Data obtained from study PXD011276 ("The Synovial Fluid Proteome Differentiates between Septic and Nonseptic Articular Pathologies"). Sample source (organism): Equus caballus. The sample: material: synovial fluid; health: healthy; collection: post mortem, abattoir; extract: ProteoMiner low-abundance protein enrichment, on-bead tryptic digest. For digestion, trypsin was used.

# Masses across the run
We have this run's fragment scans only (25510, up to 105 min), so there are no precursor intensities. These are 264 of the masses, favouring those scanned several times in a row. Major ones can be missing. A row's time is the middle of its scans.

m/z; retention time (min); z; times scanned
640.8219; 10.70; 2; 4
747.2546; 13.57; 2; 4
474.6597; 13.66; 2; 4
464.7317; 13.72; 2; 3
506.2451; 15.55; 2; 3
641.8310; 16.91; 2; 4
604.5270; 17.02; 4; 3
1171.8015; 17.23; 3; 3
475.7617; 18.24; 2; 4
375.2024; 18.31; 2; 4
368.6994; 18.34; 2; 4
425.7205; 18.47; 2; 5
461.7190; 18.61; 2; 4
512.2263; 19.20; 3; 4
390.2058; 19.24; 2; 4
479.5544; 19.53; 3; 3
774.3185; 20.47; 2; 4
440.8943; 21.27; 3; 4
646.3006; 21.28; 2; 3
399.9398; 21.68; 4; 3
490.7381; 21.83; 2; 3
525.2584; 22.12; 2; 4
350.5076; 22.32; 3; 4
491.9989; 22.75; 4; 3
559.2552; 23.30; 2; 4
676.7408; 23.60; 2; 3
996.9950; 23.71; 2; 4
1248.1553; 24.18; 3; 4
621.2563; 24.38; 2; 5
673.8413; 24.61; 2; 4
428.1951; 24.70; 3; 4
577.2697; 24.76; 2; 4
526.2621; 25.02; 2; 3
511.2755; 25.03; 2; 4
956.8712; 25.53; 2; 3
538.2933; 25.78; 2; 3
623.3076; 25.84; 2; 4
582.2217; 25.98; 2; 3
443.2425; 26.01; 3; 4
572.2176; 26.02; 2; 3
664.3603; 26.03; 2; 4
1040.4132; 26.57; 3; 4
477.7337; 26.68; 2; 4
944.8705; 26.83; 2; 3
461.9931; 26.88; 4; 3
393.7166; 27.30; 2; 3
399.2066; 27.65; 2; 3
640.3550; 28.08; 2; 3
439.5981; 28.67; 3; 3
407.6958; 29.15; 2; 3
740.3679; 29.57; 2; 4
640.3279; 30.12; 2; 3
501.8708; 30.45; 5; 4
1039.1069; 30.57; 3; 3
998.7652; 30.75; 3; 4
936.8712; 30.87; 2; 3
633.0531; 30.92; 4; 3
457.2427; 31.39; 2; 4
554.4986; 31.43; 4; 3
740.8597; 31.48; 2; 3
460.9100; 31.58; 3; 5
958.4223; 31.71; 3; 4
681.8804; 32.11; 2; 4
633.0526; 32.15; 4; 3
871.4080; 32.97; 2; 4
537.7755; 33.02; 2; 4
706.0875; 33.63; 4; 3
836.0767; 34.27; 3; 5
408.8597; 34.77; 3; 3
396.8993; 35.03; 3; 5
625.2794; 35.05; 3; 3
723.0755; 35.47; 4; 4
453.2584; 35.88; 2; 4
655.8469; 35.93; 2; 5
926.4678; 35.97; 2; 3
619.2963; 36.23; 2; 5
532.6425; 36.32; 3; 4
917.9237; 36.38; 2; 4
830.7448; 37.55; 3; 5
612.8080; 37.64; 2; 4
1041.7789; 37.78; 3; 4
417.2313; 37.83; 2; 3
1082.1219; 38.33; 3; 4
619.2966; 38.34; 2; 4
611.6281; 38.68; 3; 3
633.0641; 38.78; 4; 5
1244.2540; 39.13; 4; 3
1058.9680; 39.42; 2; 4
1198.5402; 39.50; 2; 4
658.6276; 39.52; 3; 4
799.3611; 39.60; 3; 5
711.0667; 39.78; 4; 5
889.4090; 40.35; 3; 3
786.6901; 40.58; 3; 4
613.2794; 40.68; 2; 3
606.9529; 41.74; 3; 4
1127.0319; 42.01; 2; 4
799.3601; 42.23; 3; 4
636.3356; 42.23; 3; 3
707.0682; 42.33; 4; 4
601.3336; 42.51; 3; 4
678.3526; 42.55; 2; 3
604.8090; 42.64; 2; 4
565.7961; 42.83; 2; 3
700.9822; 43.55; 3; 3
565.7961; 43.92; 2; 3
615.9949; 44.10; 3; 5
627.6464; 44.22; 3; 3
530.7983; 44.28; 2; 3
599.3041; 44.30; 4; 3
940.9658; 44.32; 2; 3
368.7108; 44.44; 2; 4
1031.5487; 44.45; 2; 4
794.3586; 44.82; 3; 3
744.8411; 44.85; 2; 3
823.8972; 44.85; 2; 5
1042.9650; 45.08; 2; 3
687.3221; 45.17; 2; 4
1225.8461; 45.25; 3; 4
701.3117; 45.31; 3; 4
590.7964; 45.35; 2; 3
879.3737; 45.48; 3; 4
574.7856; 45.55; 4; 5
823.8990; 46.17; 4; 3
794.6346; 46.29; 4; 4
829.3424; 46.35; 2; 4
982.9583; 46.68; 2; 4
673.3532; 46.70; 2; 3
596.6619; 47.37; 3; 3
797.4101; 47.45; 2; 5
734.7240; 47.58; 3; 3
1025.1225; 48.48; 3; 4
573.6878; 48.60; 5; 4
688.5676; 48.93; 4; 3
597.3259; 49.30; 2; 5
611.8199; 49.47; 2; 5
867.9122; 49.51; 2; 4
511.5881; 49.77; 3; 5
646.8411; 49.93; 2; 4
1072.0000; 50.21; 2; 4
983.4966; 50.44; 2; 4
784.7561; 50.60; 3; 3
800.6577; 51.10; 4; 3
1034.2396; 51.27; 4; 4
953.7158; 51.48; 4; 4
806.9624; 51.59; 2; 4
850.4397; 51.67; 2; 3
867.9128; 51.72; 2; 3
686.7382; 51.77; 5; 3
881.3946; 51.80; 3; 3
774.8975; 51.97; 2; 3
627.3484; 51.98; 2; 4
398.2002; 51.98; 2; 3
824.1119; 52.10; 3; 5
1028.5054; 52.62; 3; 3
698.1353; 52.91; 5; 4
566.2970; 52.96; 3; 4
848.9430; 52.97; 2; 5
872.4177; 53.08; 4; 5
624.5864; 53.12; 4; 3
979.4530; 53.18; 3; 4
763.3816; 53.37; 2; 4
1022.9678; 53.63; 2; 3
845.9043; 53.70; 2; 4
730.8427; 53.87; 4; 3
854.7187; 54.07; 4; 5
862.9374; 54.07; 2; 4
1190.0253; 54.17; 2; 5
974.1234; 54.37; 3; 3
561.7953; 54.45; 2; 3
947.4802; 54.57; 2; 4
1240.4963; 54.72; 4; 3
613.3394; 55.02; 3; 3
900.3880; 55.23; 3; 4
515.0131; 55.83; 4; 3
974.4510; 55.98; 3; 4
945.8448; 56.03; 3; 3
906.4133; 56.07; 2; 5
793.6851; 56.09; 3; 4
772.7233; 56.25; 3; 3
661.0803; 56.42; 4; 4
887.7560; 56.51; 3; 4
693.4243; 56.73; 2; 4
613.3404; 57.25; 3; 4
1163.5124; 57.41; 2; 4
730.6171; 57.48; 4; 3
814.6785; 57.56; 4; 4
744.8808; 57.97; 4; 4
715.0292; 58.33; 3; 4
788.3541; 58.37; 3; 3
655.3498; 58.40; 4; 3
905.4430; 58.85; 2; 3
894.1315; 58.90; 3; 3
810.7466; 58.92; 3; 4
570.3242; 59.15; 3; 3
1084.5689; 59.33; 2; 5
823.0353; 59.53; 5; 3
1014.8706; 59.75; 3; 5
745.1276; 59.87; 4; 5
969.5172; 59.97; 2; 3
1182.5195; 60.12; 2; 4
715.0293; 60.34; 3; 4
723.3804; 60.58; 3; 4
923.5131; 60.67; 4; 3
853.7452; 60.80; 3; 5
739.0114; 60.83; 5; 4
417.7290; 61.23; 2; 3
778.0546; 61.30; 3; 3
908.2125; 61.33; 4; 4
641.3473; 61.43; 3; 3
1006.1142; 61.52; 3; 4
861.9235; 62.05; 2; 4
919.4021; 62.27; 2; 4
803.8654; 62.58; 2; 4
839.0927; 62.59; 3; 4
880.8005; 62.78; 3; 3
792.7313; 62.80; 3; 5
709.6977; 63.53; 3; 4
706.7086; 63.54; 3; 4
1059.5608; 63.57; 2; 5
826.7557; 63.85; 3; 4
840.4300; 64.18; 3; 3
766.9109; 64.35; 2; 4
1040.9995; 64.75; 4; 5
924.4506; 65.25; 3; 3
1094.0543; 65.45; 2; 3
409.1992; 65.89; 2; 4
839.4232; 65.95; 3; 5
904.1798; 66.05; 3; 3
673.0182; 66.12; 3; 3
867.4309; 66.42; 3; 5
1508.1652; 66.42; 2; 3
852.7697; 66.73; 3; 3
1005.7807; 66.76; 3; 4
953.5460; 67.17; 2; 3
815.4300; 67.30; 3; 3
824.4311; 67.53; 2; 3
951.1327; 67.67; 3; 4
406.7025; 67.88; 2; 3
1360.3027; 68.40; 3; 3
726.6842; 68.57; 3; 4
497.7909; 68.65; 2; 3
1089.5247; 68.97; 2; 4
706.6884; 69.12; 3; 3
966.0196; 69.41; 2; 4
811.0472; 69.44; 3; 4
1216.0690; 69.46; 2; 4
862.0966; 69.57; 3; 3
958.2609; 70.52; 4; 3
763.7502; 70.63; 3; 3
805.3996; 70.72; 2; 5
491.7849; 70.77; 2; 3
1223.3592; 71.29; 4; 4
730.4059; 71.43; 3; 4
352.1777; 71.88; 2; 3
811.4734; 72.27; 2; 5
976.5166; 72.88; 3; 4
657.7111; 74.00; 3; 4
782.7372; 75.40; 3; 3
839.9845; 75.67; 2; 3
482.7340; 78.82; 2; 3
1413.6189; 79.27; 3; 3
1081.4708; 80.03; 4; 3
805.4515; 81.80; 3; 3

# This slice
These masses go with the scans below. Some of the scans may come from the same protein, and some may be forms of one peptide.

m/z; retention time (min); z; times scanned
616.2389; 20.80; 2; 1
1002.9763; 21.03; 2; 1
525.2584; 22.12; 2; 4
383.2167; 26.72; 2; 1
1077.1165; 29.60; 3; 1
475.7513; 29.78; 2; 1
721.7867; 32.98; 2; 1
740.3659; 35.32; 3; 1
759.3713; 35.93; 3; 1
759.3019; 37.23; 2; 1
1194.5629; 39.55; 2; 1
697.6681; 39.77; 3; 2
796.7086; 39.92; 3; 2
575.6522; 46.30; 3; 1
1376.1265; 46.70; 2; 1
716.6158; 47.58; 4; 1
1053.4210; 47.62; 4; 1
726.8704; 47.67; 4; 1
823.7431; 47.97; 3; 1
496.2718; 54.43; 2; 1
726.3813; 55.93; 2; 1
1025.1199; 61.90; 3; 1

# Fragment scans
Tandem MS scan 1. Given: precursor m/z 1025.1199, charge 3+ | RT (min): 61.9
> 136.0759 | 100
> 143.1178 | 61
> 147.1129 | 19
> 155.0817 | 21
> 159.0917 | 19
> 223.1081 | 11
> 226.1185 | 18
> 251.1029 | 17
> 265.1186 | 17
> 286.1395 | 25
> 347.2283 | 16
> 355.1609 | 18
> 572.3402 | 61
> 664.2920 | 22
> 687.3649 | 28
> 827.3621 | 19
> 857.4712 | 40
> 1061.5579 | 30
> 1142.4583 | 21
Labelled peaks: y1 at 147.1129 | y3 at 347.2283 | y6 at 572.3402 | y7 at 687.3649 | y9 at 857.4712 | y11 at 1061.5579 | b2 at 286.1395 | b5 at 664.2920 | b6 at 827.3621 | b9 at 1142.4583 | b3-18 at 355.1609 | a1 at 143.1178 | GP internal at 155.0817 | SY-28 internal at 223.1081 | GPA internal at 226.1185 | SY internal at 251.1029 | imm. Y at 136.0759
Candidates: {"(cam)-LDSYQYGEEVMYSC(cam)TEGFGIDGPASIK": 0.40}

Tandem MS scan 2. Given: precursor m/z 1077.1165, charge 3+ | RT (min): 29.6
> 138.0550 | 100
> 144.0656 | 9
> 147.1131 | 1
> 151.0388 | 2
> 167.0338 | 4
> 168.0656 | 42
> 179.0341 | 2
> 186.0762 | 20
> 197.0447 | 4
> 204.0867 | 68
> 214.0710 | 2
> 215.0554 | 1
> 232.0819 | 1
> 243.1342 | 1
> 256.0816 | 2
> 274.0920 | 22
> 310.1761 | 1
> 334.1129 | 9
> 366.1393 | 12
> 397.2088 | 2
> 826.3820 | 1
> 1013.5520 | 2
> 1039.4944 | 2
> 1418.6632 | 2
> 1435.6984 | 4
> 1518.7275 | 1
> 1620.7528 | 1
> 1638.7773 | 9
Labelled peaks: y1 at 147.1131 | y2 at 310.1761 | y3 at 397.2088 | b2 at 243.1342 | b7 at 826.3820 | b9 at 1039.4944 | HexNAc fragment at 138.0550 | HexNAc fragment at 144.0656 | HexNAc-2H2O at 168.0656 | HexNAc-H2O at 186.0762 | HexNAc at 204.0867 | NeuAc-H2O at 274.0920 | HexHexNAc at 366.1393 | Y0 at 1435.6984 | Y1 at 1638.7773
Candidates: {"IEFNHNANVSYK plus an N-glycan near 1793 Da; its composition is open, taking the precursor as the M+1 isotope peak": 0.90}

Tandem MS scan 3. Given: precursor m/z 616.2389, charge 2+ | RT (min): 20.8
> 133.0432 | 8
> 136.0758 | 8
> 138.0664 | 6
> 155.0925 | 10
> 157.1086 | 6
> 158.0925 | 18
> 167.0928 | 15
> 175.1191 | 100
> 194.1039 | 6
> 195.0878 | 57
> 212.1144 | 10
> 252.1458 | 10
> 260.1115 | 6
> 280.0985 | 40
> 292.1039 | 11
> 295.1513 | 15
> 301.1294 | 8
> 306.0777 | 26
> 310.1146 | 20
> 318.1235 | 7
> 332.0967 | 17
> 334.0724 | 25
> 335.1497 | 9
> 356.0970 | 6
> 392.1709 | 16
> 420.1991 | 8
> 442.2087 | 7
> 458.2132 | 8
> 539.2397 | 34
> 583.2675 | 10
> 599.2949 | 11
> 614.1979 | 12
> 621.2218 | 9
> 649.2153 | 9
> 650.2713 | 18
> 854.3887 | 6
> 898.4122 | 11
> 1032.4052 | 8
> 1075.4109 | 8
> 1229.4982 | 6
Labelled peaks: y1 at 175.1191 | y2 at 335.1497 | y4 at 583.2675 | y7 at 898.4122 | b2 at 195.0878 | b3 at 334.0724 | b6 at 649.2153 | y1-18 at 157.1086 | y1-17 at 158.0925 | y2-17 at 318.1235 | a2 at 167.0928 | a3 at 306.0777 | a6 at 621.2218 | imm. C(cam) at 133.0432
Candidates: {"HGDSVEFTC(cam)R with an aluminium ion in place of three protons (+23.958 Da); the site is not settled": 0.90}

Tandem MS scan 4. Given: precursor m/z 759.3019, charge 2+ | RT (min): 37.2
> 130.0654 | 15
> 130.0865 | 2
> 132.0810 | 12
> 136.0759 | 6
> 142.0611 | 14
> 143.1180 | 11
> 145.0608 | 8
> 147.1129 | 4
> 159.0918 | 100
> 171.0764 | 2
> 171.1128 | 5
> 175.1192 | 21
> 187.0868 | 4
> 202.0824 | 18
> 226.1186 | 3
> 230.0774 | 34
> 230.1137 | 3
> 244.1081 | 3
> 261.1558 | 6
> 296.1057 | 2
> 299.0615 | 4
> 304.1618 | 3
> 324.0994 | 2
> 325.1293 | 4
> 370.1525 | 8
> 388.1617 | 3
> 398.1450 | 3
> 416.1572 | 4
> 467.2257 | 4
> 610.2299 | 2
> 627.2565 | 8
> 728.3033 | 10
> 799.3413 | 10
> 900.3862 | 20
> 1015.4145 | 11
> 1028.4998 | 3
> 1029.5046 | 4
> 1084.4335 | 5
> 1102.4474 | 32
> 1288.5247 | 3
Labelled peaks: y1 at 175.1192 | y2 at 304.1618 | y3 at 467.2257 | y4 at 627.2565 | y5 at 728.3033 | y6 at 799.3413 | y7 at 900.3862 | y8 at 1015.4145 | y9 at 1102.4474 | y10 at 1288.5247 | b2 at 230.0774 | b3 at 416.1572 | y4-17 at 610.2299 | y9-18 at 1084.4335 | b3-18 at 398.1450 | a1 at 145.0608 | a2 at 202.0824 | a3 at 388.1617 | GW internal at 244.1081 | C(cam)Y-28 internal at 296.1057 | C(cam)Y internal at 324.0994 | imm. Y at 136.0759 | imm. W at 159.0918
Candidates: {"(cam)-DGWSDTATC(cam)YER": 0.65, "D(cam)GWSDTATC(cam)YER": 0.05}

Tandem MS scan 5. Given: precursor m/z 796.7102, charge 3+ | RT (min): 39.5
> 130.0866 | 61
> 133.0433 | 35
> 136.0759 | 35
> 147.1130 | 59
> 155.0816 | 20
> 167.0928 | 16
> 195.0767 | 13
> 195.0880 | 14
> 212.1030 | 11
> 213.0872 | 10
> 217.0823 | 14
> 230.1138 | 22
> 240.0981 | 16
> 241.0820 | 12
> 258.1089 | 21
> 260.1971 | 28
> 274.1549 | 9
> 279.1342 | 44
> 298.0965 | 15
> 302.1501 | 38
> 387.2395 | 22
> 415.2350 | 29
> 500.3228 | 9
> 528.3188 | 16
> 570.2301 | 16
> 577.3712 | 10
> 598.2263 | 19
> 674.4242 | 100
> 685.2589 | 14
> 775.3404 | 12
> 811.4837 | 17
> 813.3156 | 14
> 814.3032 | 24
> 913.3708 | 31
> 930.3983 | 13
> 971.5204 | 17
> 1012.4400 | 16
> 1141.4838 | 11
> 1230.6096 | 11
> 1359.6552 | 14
Labelled peaks: y1 at 147.1130 | y2 at 260.1971 | y5 at 577.3712 | y6 at 674.4242 | y7 at 811.4837 | y8 at 971.5204 | y10 at 1230.6096 | y11 at 1359.6552 | b2 at 258.1089 | b8 at 930.3983 | y1-17 at 130.0866 | b2-18 at 240.0981 | b2-17 at 241.0820 | b5-17 at 598.2263 | b6-17 at 685.2589 | b7-18 at 813.3156 | b7-17 at 814.3032 | b8-17 at 913.3708 | b9-17 at 1012.4400 | b10-17 at 1141.4838 | a2 at 230.1138 | PG internal at 155.0816 | GH-28 internal at 167.0928 | GH internal at 195.0880 | SE internal at 217.0823 | C(cam)H internal at 298.0965 | PGF internal at 302.1501 | PGFL internal at 415.2350 | PGFLL internal at 528.3188 | imm. C(cam) at 133.0433 | imm. Y at 136.0759
Candidates: {"QEYGHSEVVEC(cam)VC(cam)HPGFLLK": 0.99}

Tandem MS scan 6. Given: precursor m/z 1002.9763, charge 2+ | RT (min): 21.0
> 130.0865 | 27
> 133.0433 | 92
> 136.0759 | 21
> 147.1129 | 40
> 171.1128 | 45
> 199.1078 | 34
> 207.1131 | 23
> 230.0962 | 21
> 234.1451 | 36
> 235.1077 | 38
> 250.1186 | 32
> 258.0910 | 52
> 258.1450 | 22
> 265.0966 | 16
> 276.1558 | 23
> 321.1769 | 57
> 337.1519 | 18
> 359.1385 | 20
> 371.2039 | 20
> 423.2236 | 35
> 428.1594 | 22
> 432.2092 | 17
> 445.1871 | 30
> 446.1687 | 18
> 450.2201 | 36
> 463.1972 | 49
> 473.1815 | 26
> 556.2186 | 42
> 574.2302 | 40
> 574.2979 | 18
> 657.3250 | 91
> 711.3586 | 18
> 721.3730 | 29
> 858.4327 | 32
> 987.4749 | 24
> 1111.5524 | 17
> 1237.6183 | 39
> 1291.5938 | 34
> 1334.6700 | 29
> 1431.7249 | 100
Labelled peaks: y1 at 147.1129 | y2 at 234.1451 | y3 at 321.1769 | y4 at 450.2201 | y7 at 721.3730 | y8 at 858.4327 | y9 at 987.4749 | y11 at 1237.6183 | y12 at 1334.6700 | y13 at 1431.7249 | b2 at 199.1078 | b3 at 359.1385 | b4 at 446.1687 | b5 at 574.2302 | y1-17 at 130.0865 | y4-18 at 432.2092 | b4-18 at 428.1594 | b5-18 at 556.2186 | a2 at 171.1128 | PC(cam)-28 internal at 230.0962 | PC(cam) internal at 258.0910 | PC(cam)SQ internal at 473.1815 | PPHIE internal at 574.2979 | PPHIEH internal at 711.3586 | imm. C(cam) at 133.0433
Candidates: {"TPC(cam)SQPPHIEHGTIESSK": 0.99}

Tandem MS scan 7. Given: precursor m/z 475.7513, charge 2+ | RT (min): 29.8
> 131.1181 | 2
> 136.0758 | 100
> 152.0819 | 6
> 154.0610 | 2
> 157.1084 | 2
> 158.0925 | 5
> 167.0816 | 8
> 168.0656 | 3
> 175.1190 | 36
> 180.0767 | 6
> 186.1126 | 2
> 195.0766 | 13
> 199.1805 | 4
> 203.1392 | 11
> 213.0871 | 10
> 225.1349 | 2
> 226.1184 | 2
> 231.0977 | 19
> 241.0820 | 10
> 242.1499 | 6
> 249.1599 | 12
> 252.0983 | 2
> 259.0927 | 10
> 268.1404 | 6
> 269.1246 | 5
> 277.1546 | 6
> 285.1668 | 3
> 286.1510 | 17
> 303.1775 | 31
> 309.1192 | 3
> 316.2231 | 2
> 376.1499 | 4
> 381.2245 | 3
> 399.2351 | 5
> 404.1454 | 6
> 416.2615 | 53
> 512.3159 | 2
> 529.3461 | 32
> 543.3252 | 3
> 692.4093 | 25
Labelled peaks: y1 at 175.1190 | y2 at 303.1775 | y3 at 416.2615 | y4 at 529.3461 | y5 at 692.4093 | b2 at 259.0927 | y1-18 at 157.1084 | y1-17 at 158.0925 | y2-18 at 285.1668 | y2-17 at 286.1510 | y3-17 at 399.2351 | y4-17 at 512.3159 | b2-18 at 241.0820 | b3-18 at 404.1454 | a2 at 231.0977 | IQ internal at 242.1499 | YL-28 internal at 249.1599 | YL internal at 277.1546 | imm. Y at 136.0758
Candidates: {"EEYLIQR": 0.99}

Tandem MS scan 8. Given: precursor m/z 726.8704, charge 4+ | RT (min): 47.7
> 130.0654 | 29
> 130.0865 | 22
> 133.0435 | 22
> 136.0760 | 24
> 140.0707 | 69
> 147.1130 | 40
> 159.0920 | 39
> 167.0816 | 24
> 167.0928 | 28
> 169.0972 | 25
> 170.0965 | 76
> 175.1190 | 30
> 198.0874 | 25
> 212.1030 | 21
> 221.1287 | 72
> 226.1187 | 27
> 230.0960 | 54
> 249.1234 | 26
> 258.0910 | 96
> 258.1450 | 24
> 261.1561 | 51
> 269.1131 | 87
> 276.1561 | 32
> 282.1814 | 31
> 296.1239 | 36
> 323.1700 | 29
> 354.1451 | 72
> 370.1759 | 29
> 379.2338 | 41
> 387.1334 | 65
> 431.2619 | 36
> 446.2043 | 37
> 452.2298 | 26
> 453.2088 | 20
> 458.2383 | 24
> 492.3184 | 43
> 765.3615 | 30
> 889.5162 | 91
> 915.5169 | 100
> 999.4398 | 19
Labelled peaks: nothing assigned
Candidates: unidentified

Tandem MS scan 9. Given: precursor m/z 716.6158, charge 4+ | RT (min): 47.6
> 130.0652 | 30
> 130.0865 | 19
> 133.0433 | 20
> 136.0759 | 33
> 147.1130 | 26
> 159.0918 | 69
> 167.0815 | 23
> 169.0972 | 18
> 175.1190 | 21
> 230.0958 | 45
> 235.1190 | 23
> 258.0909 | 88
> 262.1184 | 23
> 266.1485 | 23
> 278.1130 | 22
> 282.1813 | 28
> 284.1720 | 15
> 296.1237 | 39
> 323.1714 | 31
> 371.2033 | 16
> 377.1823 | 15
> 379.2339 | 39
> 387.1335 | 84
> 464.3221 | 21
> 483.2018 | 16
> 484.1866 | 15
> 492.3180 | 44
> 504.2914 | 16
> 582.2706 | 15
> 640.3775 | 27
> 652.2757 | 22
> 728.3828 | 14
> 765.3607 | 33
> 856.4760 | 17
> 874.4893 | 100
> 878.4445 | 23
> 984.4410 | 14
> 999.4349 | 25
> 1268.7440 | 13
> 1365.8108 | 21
Labelled peaks: y1 at 147.1130 | y3 at 371.2033 | y6 at 640.3775 | y8 at 874.4893 | y12 at 1268.7440 | y13 at 1365.8108 | b9 at 999.4349 | y1-17 at 130.0865 | PPA internal at 266.1485 | PAL internal at 282.1813 | PPQ internal at 323.1714 | PPAL internal at 379.2339 | PC(cam)E internal at 387.1335 | PPQC(cam) internal at 483.2018 | PC(cam)EP internal at 484.1866 | PPALI internal at 492.3180 | PHGVL internal at 504.2914 | PPQC(cam)V internal at 582.2706 | PC(cam)EPPA internal at 652.2757 | imm. C(cam) at 133.0433 | imm. W at 159.0918
Candidates: {"WSSPPQC(cam)VGIPC(cam)EPPALIPHGVLAH(ox)K": 0.20, "WSSPPQC(cam)VGIPC(cam)EPPALIP(ox)HGVLAHK": 0.05}

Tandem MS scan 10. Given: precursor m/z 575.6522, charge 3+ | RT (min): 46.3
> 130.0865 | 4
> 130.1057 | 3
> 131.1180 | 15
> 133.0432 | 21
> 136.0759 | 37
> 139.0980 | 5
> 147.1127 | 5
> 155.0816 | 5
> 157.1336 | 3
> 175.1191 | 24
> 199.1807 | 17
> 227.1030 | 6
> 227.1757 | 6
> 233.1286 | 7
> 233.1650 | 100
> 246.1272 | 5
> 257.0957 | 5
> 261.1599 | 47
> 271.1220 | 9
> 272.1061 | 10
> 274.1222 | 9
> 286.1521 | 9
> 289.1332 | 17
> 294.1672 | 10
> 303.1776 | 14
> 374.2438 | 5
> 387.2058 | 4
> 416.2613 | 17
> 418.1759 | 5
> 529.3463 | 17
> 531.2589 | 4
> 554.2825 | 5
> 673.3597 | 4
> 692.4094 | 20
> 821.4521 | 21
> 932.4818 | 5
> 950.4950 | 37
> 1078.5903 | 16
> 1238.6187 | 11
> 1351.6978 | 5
Against scan 7, the neutral mass is about 774.45 Da heavier. The peaks in common include that scan's y1, y2, y3, y4 and y5.
Labelled peaks: y1 at 175.1191 | y2 at 303.1776 | y3 at 416.2613 | y4 at 529.3463 | y5 at 692.4094 | y6 at 821.4521 | y7 at 950.4950 | y8 at 1078.5903 | y9 at 1238.6187 | y10 at 1351.6978 | b2 at 261.1599 | b3 at 374.2438 | y2-17 at 286.1521 | y7-18 at 932.4818 | a2 at 233.1650 | IL-28 internal at 199.1807 | IL internal at 227.1757 | LC(cam)-28 internal at 246.1272 | LC(cam) internal at 274.1222 | C(cam)K internal at 289.1332 | ILC(cam) internal at 387.2058 | C(cam)KE internal at 418.1759 | LC(cam)KE internal at 531.2589 | imm. C(cam) at 133.0432 | imm. Y at 136.0759
Candidates: {"IFILC(cam)KEEYLIQR": 0.99}

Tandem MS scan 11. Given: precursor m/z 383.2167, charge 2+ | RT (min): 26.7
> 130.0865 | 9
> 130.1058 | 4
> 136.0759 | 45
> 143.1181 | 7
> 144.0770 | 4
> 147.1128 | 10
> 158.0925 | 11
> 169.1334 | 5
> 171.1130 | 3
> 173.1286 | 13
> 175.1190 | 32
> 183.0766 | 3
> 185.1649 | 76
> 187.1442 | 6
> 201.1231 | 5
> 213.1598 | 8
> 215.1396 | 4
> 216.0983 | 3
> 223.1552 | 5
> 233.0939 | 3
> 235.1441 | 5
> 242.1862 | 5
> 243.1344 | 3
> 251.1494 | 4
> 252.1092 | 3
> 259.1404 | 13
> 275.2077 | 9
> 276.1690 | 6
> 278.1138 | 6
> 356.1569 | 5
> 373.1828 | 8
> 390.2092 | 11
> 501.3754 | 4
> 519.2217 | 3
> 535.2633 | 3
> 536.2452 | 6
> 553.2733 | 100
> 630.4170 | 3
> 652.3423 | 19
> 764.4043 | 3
Labelled peaks: y1 at 175.1190 | y5 at 553.2733 | y6 at 652.3423 | b2 at 213.1598 | y1-17 at 158.0925 | y5-18 at 535.2633 | y5-17 at 536.2452 | a2 at 185.1649
Candidates: {"LVSSGFR": 0.30}

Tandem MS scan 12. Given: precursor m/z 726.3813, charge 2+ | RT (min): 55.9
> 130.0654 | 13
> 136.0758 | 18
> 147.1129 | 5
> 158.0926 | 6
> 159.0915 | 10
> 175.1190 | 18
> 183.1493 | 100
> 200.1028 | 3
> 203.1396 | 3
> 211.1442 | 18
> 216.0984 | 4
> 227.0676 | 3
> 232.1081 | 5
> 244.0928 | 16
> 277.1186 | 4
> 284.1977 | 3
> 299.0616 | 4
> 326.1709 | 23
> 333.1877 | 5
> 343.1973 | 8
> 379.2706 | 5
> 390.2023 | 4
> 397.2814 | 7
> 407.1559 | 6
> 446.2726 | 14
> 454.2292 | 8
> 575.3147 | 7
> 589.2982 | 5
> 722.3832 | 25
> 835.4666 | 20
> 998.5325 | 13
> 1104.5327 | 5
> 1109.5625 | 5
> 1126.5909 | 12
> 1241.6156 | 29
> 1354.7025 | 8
Labelled peaks: y1 at 175.1190 | y3 at 333.1877 | y4 at 446.2726 | y5 at 575.3147 | y6 at 722.3832 | y7 at 835.4666 | y8 at 998.5325 | y9 at 1126.5909 | y10 at 1241.6156 | y11 at 1354.7025 | b2 at 211.1442 | b3 at 326.1709 | b4 at 454.2292 | y1-17 at 158.0926 | y9-17 at 1109.5625 | a2 at 183.1493 | DQ-28 internal at 216.0984 | DQ internal at 244.0928 | FE internal at 277.1186 | IFE internal at 390.2023 | DQY internal at 407.1559 | imm. Y at 136.0758
Candidates: {"PIDQYIFELSAR": 0.99}

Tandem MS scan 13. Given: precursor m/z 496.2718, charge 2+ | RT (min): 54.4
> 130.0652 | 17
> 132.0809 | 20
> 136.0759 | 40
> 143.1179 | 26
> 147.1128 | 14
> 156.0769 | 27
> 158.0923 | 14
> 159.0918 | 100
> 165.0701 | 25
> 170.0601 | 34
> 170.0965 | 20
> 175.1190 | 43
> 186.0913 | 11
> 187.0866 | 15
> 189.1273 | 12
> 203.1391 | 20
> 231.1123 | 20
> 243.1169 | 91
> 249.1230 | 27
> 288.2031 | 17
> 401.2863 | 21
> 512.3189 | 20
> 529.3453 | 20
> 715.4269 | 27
Labelled peaks: y1 at 175.1190 | y2 at 288.2031 | y3 at 401.2863 | y4 at 529.3453 | y5 at 715.4269 | y1-17 at 158.0923 | y4-17 at 512.3189 | a2 at 249.1230 | imm. W at 159.0918
Candidates: {"EFWQLLR": 0.95}

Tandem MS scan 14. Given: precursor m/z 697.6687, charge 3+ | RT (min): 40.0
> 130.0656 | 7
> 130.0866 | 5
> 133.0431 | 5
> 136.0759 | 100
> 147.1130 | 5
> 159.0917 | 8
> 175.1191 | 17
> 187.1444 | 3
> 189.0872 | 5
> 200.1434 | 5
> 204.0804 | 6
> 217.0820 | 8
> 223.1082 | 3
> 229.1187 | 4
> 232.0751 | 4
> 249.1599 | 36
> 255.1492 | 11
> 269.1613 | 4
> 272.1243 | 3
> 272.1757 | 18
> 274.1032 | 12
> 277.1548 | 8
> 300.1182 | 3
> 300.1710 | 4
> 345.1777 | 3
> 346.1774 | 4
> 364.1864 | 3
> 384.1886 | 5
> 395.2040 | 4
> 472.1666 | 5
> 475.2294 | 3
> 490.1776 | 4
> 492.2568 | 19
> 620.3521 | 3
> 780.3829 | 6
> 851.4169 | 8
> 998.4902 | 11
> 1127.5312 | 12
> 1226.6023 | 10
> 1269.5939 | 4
Labelled peaks: y1 at 175.1191 | y3 at 395.2040 | y4 at 492.2568 | y5 at 620.3521 | y6 at 780.3829 | y7 at 851.4169 | y8 at 998.4902 | y9 at 1127.5312 | y10 at 1226.6023 | b2 at 277.1548 | b3 at 364.1864 | y4-17 at 475.2294 | b3-18 at 346.1774 | a2 at 249.1599 | SE-28 internal at 189.0872 | AC(cam)-28 internal at 204.0804 | SE internal at 217.0820 | VE internal at 229.1187 | AC(cam) internal at 232.0751 | GDV internal at 272.1243 | TGD internal at 274.1032 | imm. C(cam) at 133.0431 | imm. Y at 136.0759
Candidates: {"LYSETGDVVEFAC(cam)KPGYR": 0.99}

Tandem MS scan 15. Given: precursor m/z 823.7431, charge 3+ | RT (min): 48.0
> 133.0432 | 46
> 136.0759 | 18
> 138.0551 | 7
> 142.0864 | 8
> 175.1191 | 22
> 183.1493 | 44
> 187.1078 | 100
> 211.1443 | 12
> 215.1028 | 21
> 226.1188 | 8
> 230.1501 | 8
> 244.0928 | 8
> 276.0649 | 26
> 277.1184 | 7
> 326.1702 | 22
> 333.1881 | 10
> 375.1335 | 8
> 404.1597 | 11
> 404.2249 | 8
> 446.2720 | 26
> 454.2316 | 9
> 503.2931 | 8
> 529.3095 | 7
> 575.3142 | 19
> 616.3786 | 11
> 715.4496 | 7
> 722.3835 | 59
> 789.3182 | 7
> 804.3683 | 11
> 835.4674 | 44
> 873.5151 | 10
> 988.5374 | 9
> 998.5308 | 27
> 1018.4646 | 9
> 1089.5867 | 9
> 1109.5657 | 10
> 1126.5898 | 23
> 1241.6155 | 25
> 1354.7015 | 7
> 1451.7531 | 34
Relative to scan 12, this peptide measures about 1017.46 Da heavier. Shared peaks include scan 12's y4, y5, y6, y7, y8, y9, y10 and y11.
Labelled peaks: y1 at 175.1191 | y3 at 333.1881 | y4 at 446.2720 | y5 at 575.3142 | y6 at 722.3835 | y7 at 835.4674 | y8 at 998.5308 | y9 at 1126.5898 | y10 at 1241.6155 | y11 at 1354.7015 | y12 at 1451.7531 | b2 at 215.1028 | b3 at 375.1335 | b7 at 789.3182 | b9 at 1018.4646 | y9-17 at 1109.5657 | a2 at 187.1078 | PI-28 internal at 183.1493 | PI internal at 211.1443 | TK internal at 230.1501 | DQ internal at 244.0928 | C(cam)D internal at 276.0649 | FE internal at 277.1184 | PID internal at 326.1702 | C(cam)DK internal at 404.1597 | PIDQ internal at 454.2316 | imm. C(cam) at 133.0432 | imm. Y at 136.0759
Candidates: {"DVC(cam)DKGNTKPIDQYIFELSAR": 0.99}

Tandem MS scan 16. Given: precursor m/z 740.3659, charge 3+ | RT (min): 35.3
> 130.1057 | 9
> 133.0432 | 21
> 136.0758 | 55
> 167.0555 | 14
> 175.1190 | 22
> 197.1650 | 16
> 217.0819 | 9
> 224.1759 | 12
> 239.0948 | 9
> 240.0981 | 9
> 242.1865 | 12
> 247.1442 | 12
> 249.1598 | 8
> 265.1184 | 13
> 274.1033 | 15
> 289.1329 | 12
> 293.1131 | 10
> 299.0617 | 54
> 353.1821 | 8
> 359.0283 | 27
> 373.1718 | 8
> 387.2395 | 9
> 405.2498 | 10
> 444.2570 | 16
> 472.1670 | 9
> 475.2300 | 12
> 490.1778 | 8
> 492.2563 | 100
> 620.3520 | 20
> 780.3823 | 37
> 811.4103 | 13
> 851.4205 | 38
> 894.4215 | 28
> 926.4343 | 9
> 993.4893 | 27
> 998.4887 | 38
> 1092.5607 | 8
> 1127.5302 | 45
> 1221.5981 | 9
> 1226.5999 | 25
Compared with scan 14, the neutral mass is about 128.09 Da heavier. The peaks in common include that scan's y1, y4, y5, y6, y7, y8, y9 and y10. Shifted by that mass: that scan's b2 to 405.2498 (b3 here).
Labelled peaks: y1 at 175.1190 | y4 at 492.2563 | y5 at 620.3520 | y6 at 780.3823 | y7 at 851.4205 | y8 at 998.4887 | y9 at 1127.5302 | y10 at 1226.5999 | b2 at 242.1865 | b3 at 405.2498 | b8 at 894.4215 | b9 at 993.4893 | b10 at 1092.5607 | b11 at 1221.5981 | y4-17 at 475.2300 | b2-18 at 224.1759 | b3-18 at 387.2395 | SE internal at 217.0819 | TGD internal at 274.1033 | C(cam)K internal at 289.1329 | TGDV internal at 373.1718 | imm. C(cam) at 133.0432 | imm. Y at 136.0758
Candidates: {"KLYSETGDVVEFAC(cam)KPGYR": 0.99}

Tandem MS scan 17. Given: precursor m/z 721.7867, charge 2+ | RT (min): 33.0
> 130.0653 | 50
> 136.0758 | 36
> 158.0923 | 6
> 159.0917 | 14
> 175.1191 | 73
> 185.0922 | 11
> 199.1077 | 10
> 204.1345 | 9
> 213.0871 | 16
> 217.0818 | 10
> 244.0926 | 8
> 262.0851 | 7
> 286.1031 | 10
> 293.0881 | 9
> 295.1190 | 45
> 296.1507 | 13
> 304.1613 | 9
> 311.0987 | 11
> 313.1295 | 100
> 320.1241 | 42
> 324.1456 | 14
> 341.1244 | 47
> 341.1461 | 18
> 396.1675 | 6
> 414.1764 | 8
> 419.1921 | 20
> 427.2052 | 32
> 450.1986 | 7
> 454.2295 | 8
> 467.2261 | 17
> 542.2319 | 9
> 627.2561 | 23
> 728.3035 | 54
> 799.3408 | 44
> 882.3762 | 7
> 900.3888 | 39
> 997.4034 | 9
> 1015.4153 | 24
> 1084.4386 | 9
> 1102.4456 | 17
Labelled peaks: y1 at 175.1191 | y2 at 304.1613 | y3 at 467.2261 | y4 at 627.2561 | y5 at 728.3035 | y6 at 799.3408 | y7 at 900.3888 | y8 at 1015.4153 | y9 at 1102.4456 | b3 at 341.1244 | y1-17 at 158.0923 | y3-17 at 450.1986 | y7-18 at 882.3762 | y8-18 at 997.4034 | y9-18 at 1084.4386 | a3 at 313.1295 | DT internal at 217.0818 | TC(cam) internal at 262.0851 | imm. Y at 136.0758 | imm. W at 159.0917
Candidates: {"D(-h2o)GWSDTATC(cam)YER": 0.85}

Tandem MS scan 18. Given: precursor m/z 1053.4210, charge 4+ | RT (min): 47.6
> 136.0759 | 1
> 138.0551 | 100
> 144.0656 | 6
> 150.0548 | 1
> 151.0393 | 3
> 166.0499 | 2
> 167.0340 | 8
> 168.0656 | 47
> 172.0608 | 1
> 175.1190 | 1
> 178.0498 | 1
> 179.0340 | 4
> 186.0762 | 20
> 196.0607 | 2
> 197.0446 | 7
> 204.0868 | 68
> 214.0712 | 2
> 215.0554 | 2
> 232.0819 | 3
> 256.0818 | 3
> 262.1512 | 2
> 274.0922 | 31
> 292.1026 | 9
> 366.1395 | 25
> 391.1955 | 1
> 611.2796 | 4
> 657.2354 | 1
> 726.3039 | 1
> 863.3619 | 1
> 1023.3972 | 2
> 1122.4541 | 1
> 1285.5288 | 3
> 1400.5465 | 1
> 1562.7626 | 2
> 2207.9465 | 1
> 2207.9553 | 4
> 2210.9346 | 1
Labelled peaks: nothing assigned
Candidates: no reliable match

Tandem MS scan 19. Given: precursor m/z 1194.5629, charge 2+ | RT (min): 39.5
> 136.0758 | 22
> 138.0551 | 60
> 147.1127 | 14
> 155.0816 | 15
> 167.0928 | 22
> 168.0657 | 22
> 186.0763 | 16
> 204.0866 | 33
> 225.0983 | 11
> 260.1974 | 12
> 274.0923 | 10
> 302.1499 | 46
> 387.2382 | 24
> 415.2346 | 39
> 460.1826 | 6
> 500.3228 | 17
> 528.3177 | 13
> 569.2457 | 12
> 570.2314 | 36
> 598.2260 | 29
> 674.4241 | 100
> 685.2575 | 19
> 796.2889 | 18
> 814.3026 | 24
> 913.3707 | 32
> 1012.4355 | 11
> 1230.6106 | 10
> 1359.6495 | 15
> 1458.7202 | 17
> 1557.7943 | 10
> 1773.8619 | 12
The same neutral mass as scan 5, in a different charge state and at about the same time. Shared peaks include that scan's y1, y2, y6, y10 and y11.
Labelled peaks: y1 at 147.1127 | y2 at 260.1974 | y6 at 674.4241 | y10 at 1230.6106 | y11 at 1359.6495 | y12 at 1458.7202 | y13 at 1557.7943 | y15 at 1773.8619 | b4-18 at 460.1826 | b5-17 at 598.2260 | b6-17 at 685.2575 | b7-17 at 814.3026 | b8-17 at 913.3707 | b9-17 at 1012.4355 | PG internal at 155.0816 | HS internal at 225.0983 | PGF internal at 302.1499 | PGFL internal at 415.2346 | PGFLL internal at 528.3177 | imm. Y at 136.0758
Candidates: {"QEYGHSEVVEC(cam)VC(cam)HPGFLLK": 0.90}

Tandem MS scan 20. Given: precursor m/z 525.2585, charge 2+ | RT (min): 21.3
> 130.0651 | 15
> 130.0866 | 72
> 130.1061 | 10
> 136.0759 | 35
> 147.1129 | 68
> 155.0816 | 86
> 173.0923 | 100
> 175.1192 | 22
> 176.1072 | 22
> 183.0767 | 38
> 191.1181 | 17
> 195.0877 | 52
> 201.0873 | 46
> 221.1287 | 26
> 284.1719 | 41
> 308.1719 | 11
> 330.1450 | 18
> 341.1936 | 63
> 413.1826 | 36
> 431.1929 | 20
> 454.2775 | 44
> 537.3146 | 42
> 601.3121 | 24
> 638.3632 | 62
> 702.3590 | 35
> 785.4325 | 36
Labelled peaks: y1 at 147.1129 | y2 at 284.1719 | y3 at 341.1936 | y4 at 454.2775 | y5 at 601.3121 | y6 at 702.3590 | b2 at 201.0873 | y1-17 at 130.0866 | y5-64 at 537.3146 | y6-64 at 638.3632 | y7-64 at 785.4325 | b2-18 at 183.0767 | b3-18 at 330.1450 | b4-18 at 431.1929 | a2 at 173.0923 | GH internal at 195.0877 | IGH internal at 308.1719
Candidates: {"EAFTM(ox)IGHK": 0.99}

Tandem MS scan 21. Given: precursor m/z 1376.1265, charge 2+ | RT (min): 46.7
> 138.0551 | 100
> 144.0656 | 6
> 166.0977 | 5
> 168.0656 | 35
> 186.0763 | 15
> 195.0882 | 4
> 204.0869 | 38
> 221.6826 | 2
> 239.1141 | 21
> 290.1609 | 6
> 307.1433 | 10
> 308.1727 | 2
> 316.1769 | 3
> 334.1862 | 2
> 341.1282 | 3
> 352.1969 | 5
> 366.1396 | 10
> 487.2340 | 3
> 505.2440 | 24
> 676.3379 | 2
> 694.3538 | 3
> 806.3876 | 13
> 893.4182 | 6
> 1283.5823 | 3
Labelled peaks: y2 at 307.1433 | y4 at 505.2440 | y7 at 806.3876 | y8 at 893.4182 | y11 at 1283.5823 | b2 at 239.1141 | b3 at 352.1969 | b7 at 694.3538 | y4-18 at 487.2340 | b3-18 at 334.1862 | b7-18 at 676.3379
Candidates: {"HTIVGADSVQC(cam)YHFGWSPGFPTC(cam)K": 0.90}

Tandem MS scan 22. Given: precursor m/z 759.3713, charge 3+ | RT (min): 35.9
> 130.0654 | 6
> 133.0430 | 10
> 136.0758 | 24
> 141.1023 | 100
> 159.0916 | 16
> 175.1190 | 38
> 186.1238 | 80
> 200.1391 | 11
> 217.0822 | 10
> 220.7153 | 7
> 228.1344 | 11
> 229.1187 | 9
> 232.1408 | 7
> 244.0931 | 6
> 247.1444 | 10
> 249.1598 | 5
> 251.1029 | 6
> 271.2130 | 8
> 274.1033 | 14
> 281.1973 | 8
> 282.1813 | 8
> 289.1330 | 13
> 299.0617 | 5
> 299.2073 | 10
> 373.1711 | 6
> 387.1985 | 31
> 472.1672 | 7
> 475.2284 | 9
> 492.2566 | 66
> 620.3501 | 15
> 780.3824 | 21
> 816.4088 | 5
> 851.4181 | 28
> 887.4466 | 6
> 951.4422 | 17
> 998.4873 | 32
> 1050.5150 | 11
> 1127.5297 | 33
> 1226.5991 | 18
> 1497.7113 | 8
Against scan 16, this peptide measures about 57.02 Da heavier. Shared peaks include scan 16's y1, y4, y5, y6, y7, y8, y9 and y10. Moved by the same mass: scan 16's b2 to 299.2073, b8 to 951.4422, b9 to 1050.5150.
Labelled peaks: y1 at 175.1190 | y4 at 492.2566 | y5 at 620.3501 | y6 at 780.3824 | y7 at 851.4181 | y8 at 998.4873 | y9 at 1127.5297 | y10 at 1226.5991 | y13 at 1497.7113 | b1 at 186.1238 | b2 at 299.2073 | b8 at 951.4422 | b9 at 1050.5150 | y4-17 at 475.2284 | b2-18 at 281.1973 | b2-17 at 282.1813 | b2-18^2+ at 141.1023 | a2 at 271.2130 | SE internal at 217.0822 | VE internal at 229.1187 | YS internal at 251.1029 | TGD internal at 274.1033 | C(cam)K internal at 289.1330 | TGDV internal at 373.1711 | imm. C(cam) at 133.0430 | imm. Y at 136.0758
Candidates: {"(cam)-KLYSETGDVVEFAC(cam)KPGYR": 0.85}

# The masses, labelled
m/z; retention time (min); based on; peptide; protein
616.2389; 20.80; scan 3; HGDSVEFTC(cam)R plus an aluminium ion in place of three protons (+23.958 Da), site not determined; CFH
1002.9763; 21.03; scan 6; TPC(cam)SQPPHIEHGTIESSK; CFH
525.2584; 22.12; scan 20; EAFTM(ox)IGHK; CFH
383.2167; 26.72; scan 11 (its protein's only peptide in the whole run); LVSSGFR (only a guess); MAF, if the peptide is right (rests on one peptide)
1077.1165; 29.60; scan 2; IEFNHNANVSYK plus an N-glycan near 1793 Da; its composition is open, taking the precursor as the M+1 isotope peak; CFH
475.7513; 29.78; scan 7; EEYLIQR; CFH
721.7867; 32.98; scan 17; D(-h2o)GWSDTATC(cam)YER; CFH
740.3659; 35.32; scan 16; KLYSETGDVVEFAC(cam)KPGYR; CFH
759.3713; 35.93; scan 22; (cam)-KLYSETGDVVEFAC(cam)KPGYR; CFH
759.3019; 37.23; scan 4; (cam)-DGWSDTATC(cam)YER (uncertain); CFH, if the peptide is right
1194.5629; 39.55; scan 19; QEYGHSEVVEC(cam)VC(cam)HPGFLLK; CFH
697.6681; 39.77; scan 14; LYSETGDVVEFAC(cam)KPGYR; CFH
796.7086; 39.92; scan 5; QEYGHSEVVEC(cam)VC(cam)HPGFLLK; CFH
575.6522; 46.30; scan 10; IFILC(cam)KEEYLIQR; CFH
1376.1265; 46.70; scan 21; HTIVGADSVQC(cam)YHFGWSPGFPTC(cam)K; CFH
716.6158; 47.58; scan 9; WSSPPQC(cam)VGIPC(cam)EPPALIPHGVLAH(ox)K (only a guess); CFH, if the peptide is right
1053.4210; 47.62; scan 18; unlabelled; -
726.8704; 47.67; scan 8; unlabelled; -
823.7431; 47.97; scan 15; DVC(cam)DKGNTKPIDQYIFELSAR; Vitamin D-binding protein (F6T0P6)
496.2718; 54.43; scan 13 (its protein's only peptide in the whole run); EFWQLLR; TCN2 (rests on one peptide)
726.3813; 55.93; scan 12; PIDQYIFELSAR; Vitamin D-binding protein (F6T0P6)
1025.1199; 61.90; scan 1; (cam)-LDSYQYGEEVMYSC(cam)TEGFGIDGPASIK (only a guess); CFH, if the peptide is right

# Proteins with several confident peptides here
- Scans 2, 3, 5, 6, 7, 10, 14, 16, 17, 19, 20, 21 and 22: 11 peptides of Complement factor H (CFH, F7E3H8). These scans cover residues 564-575, 609-632, 655-674, 719-737, 777-788, 841-853, 874-891 and 1143-1161 of its 1192 residues. Scans 1, 4 and 9 may belong here too.
- Scans 12 and 15: 2 peptides of Vitamin D-binding protein (GC, F6T0P6). These scans cover residues 347-367 of its 488 residues.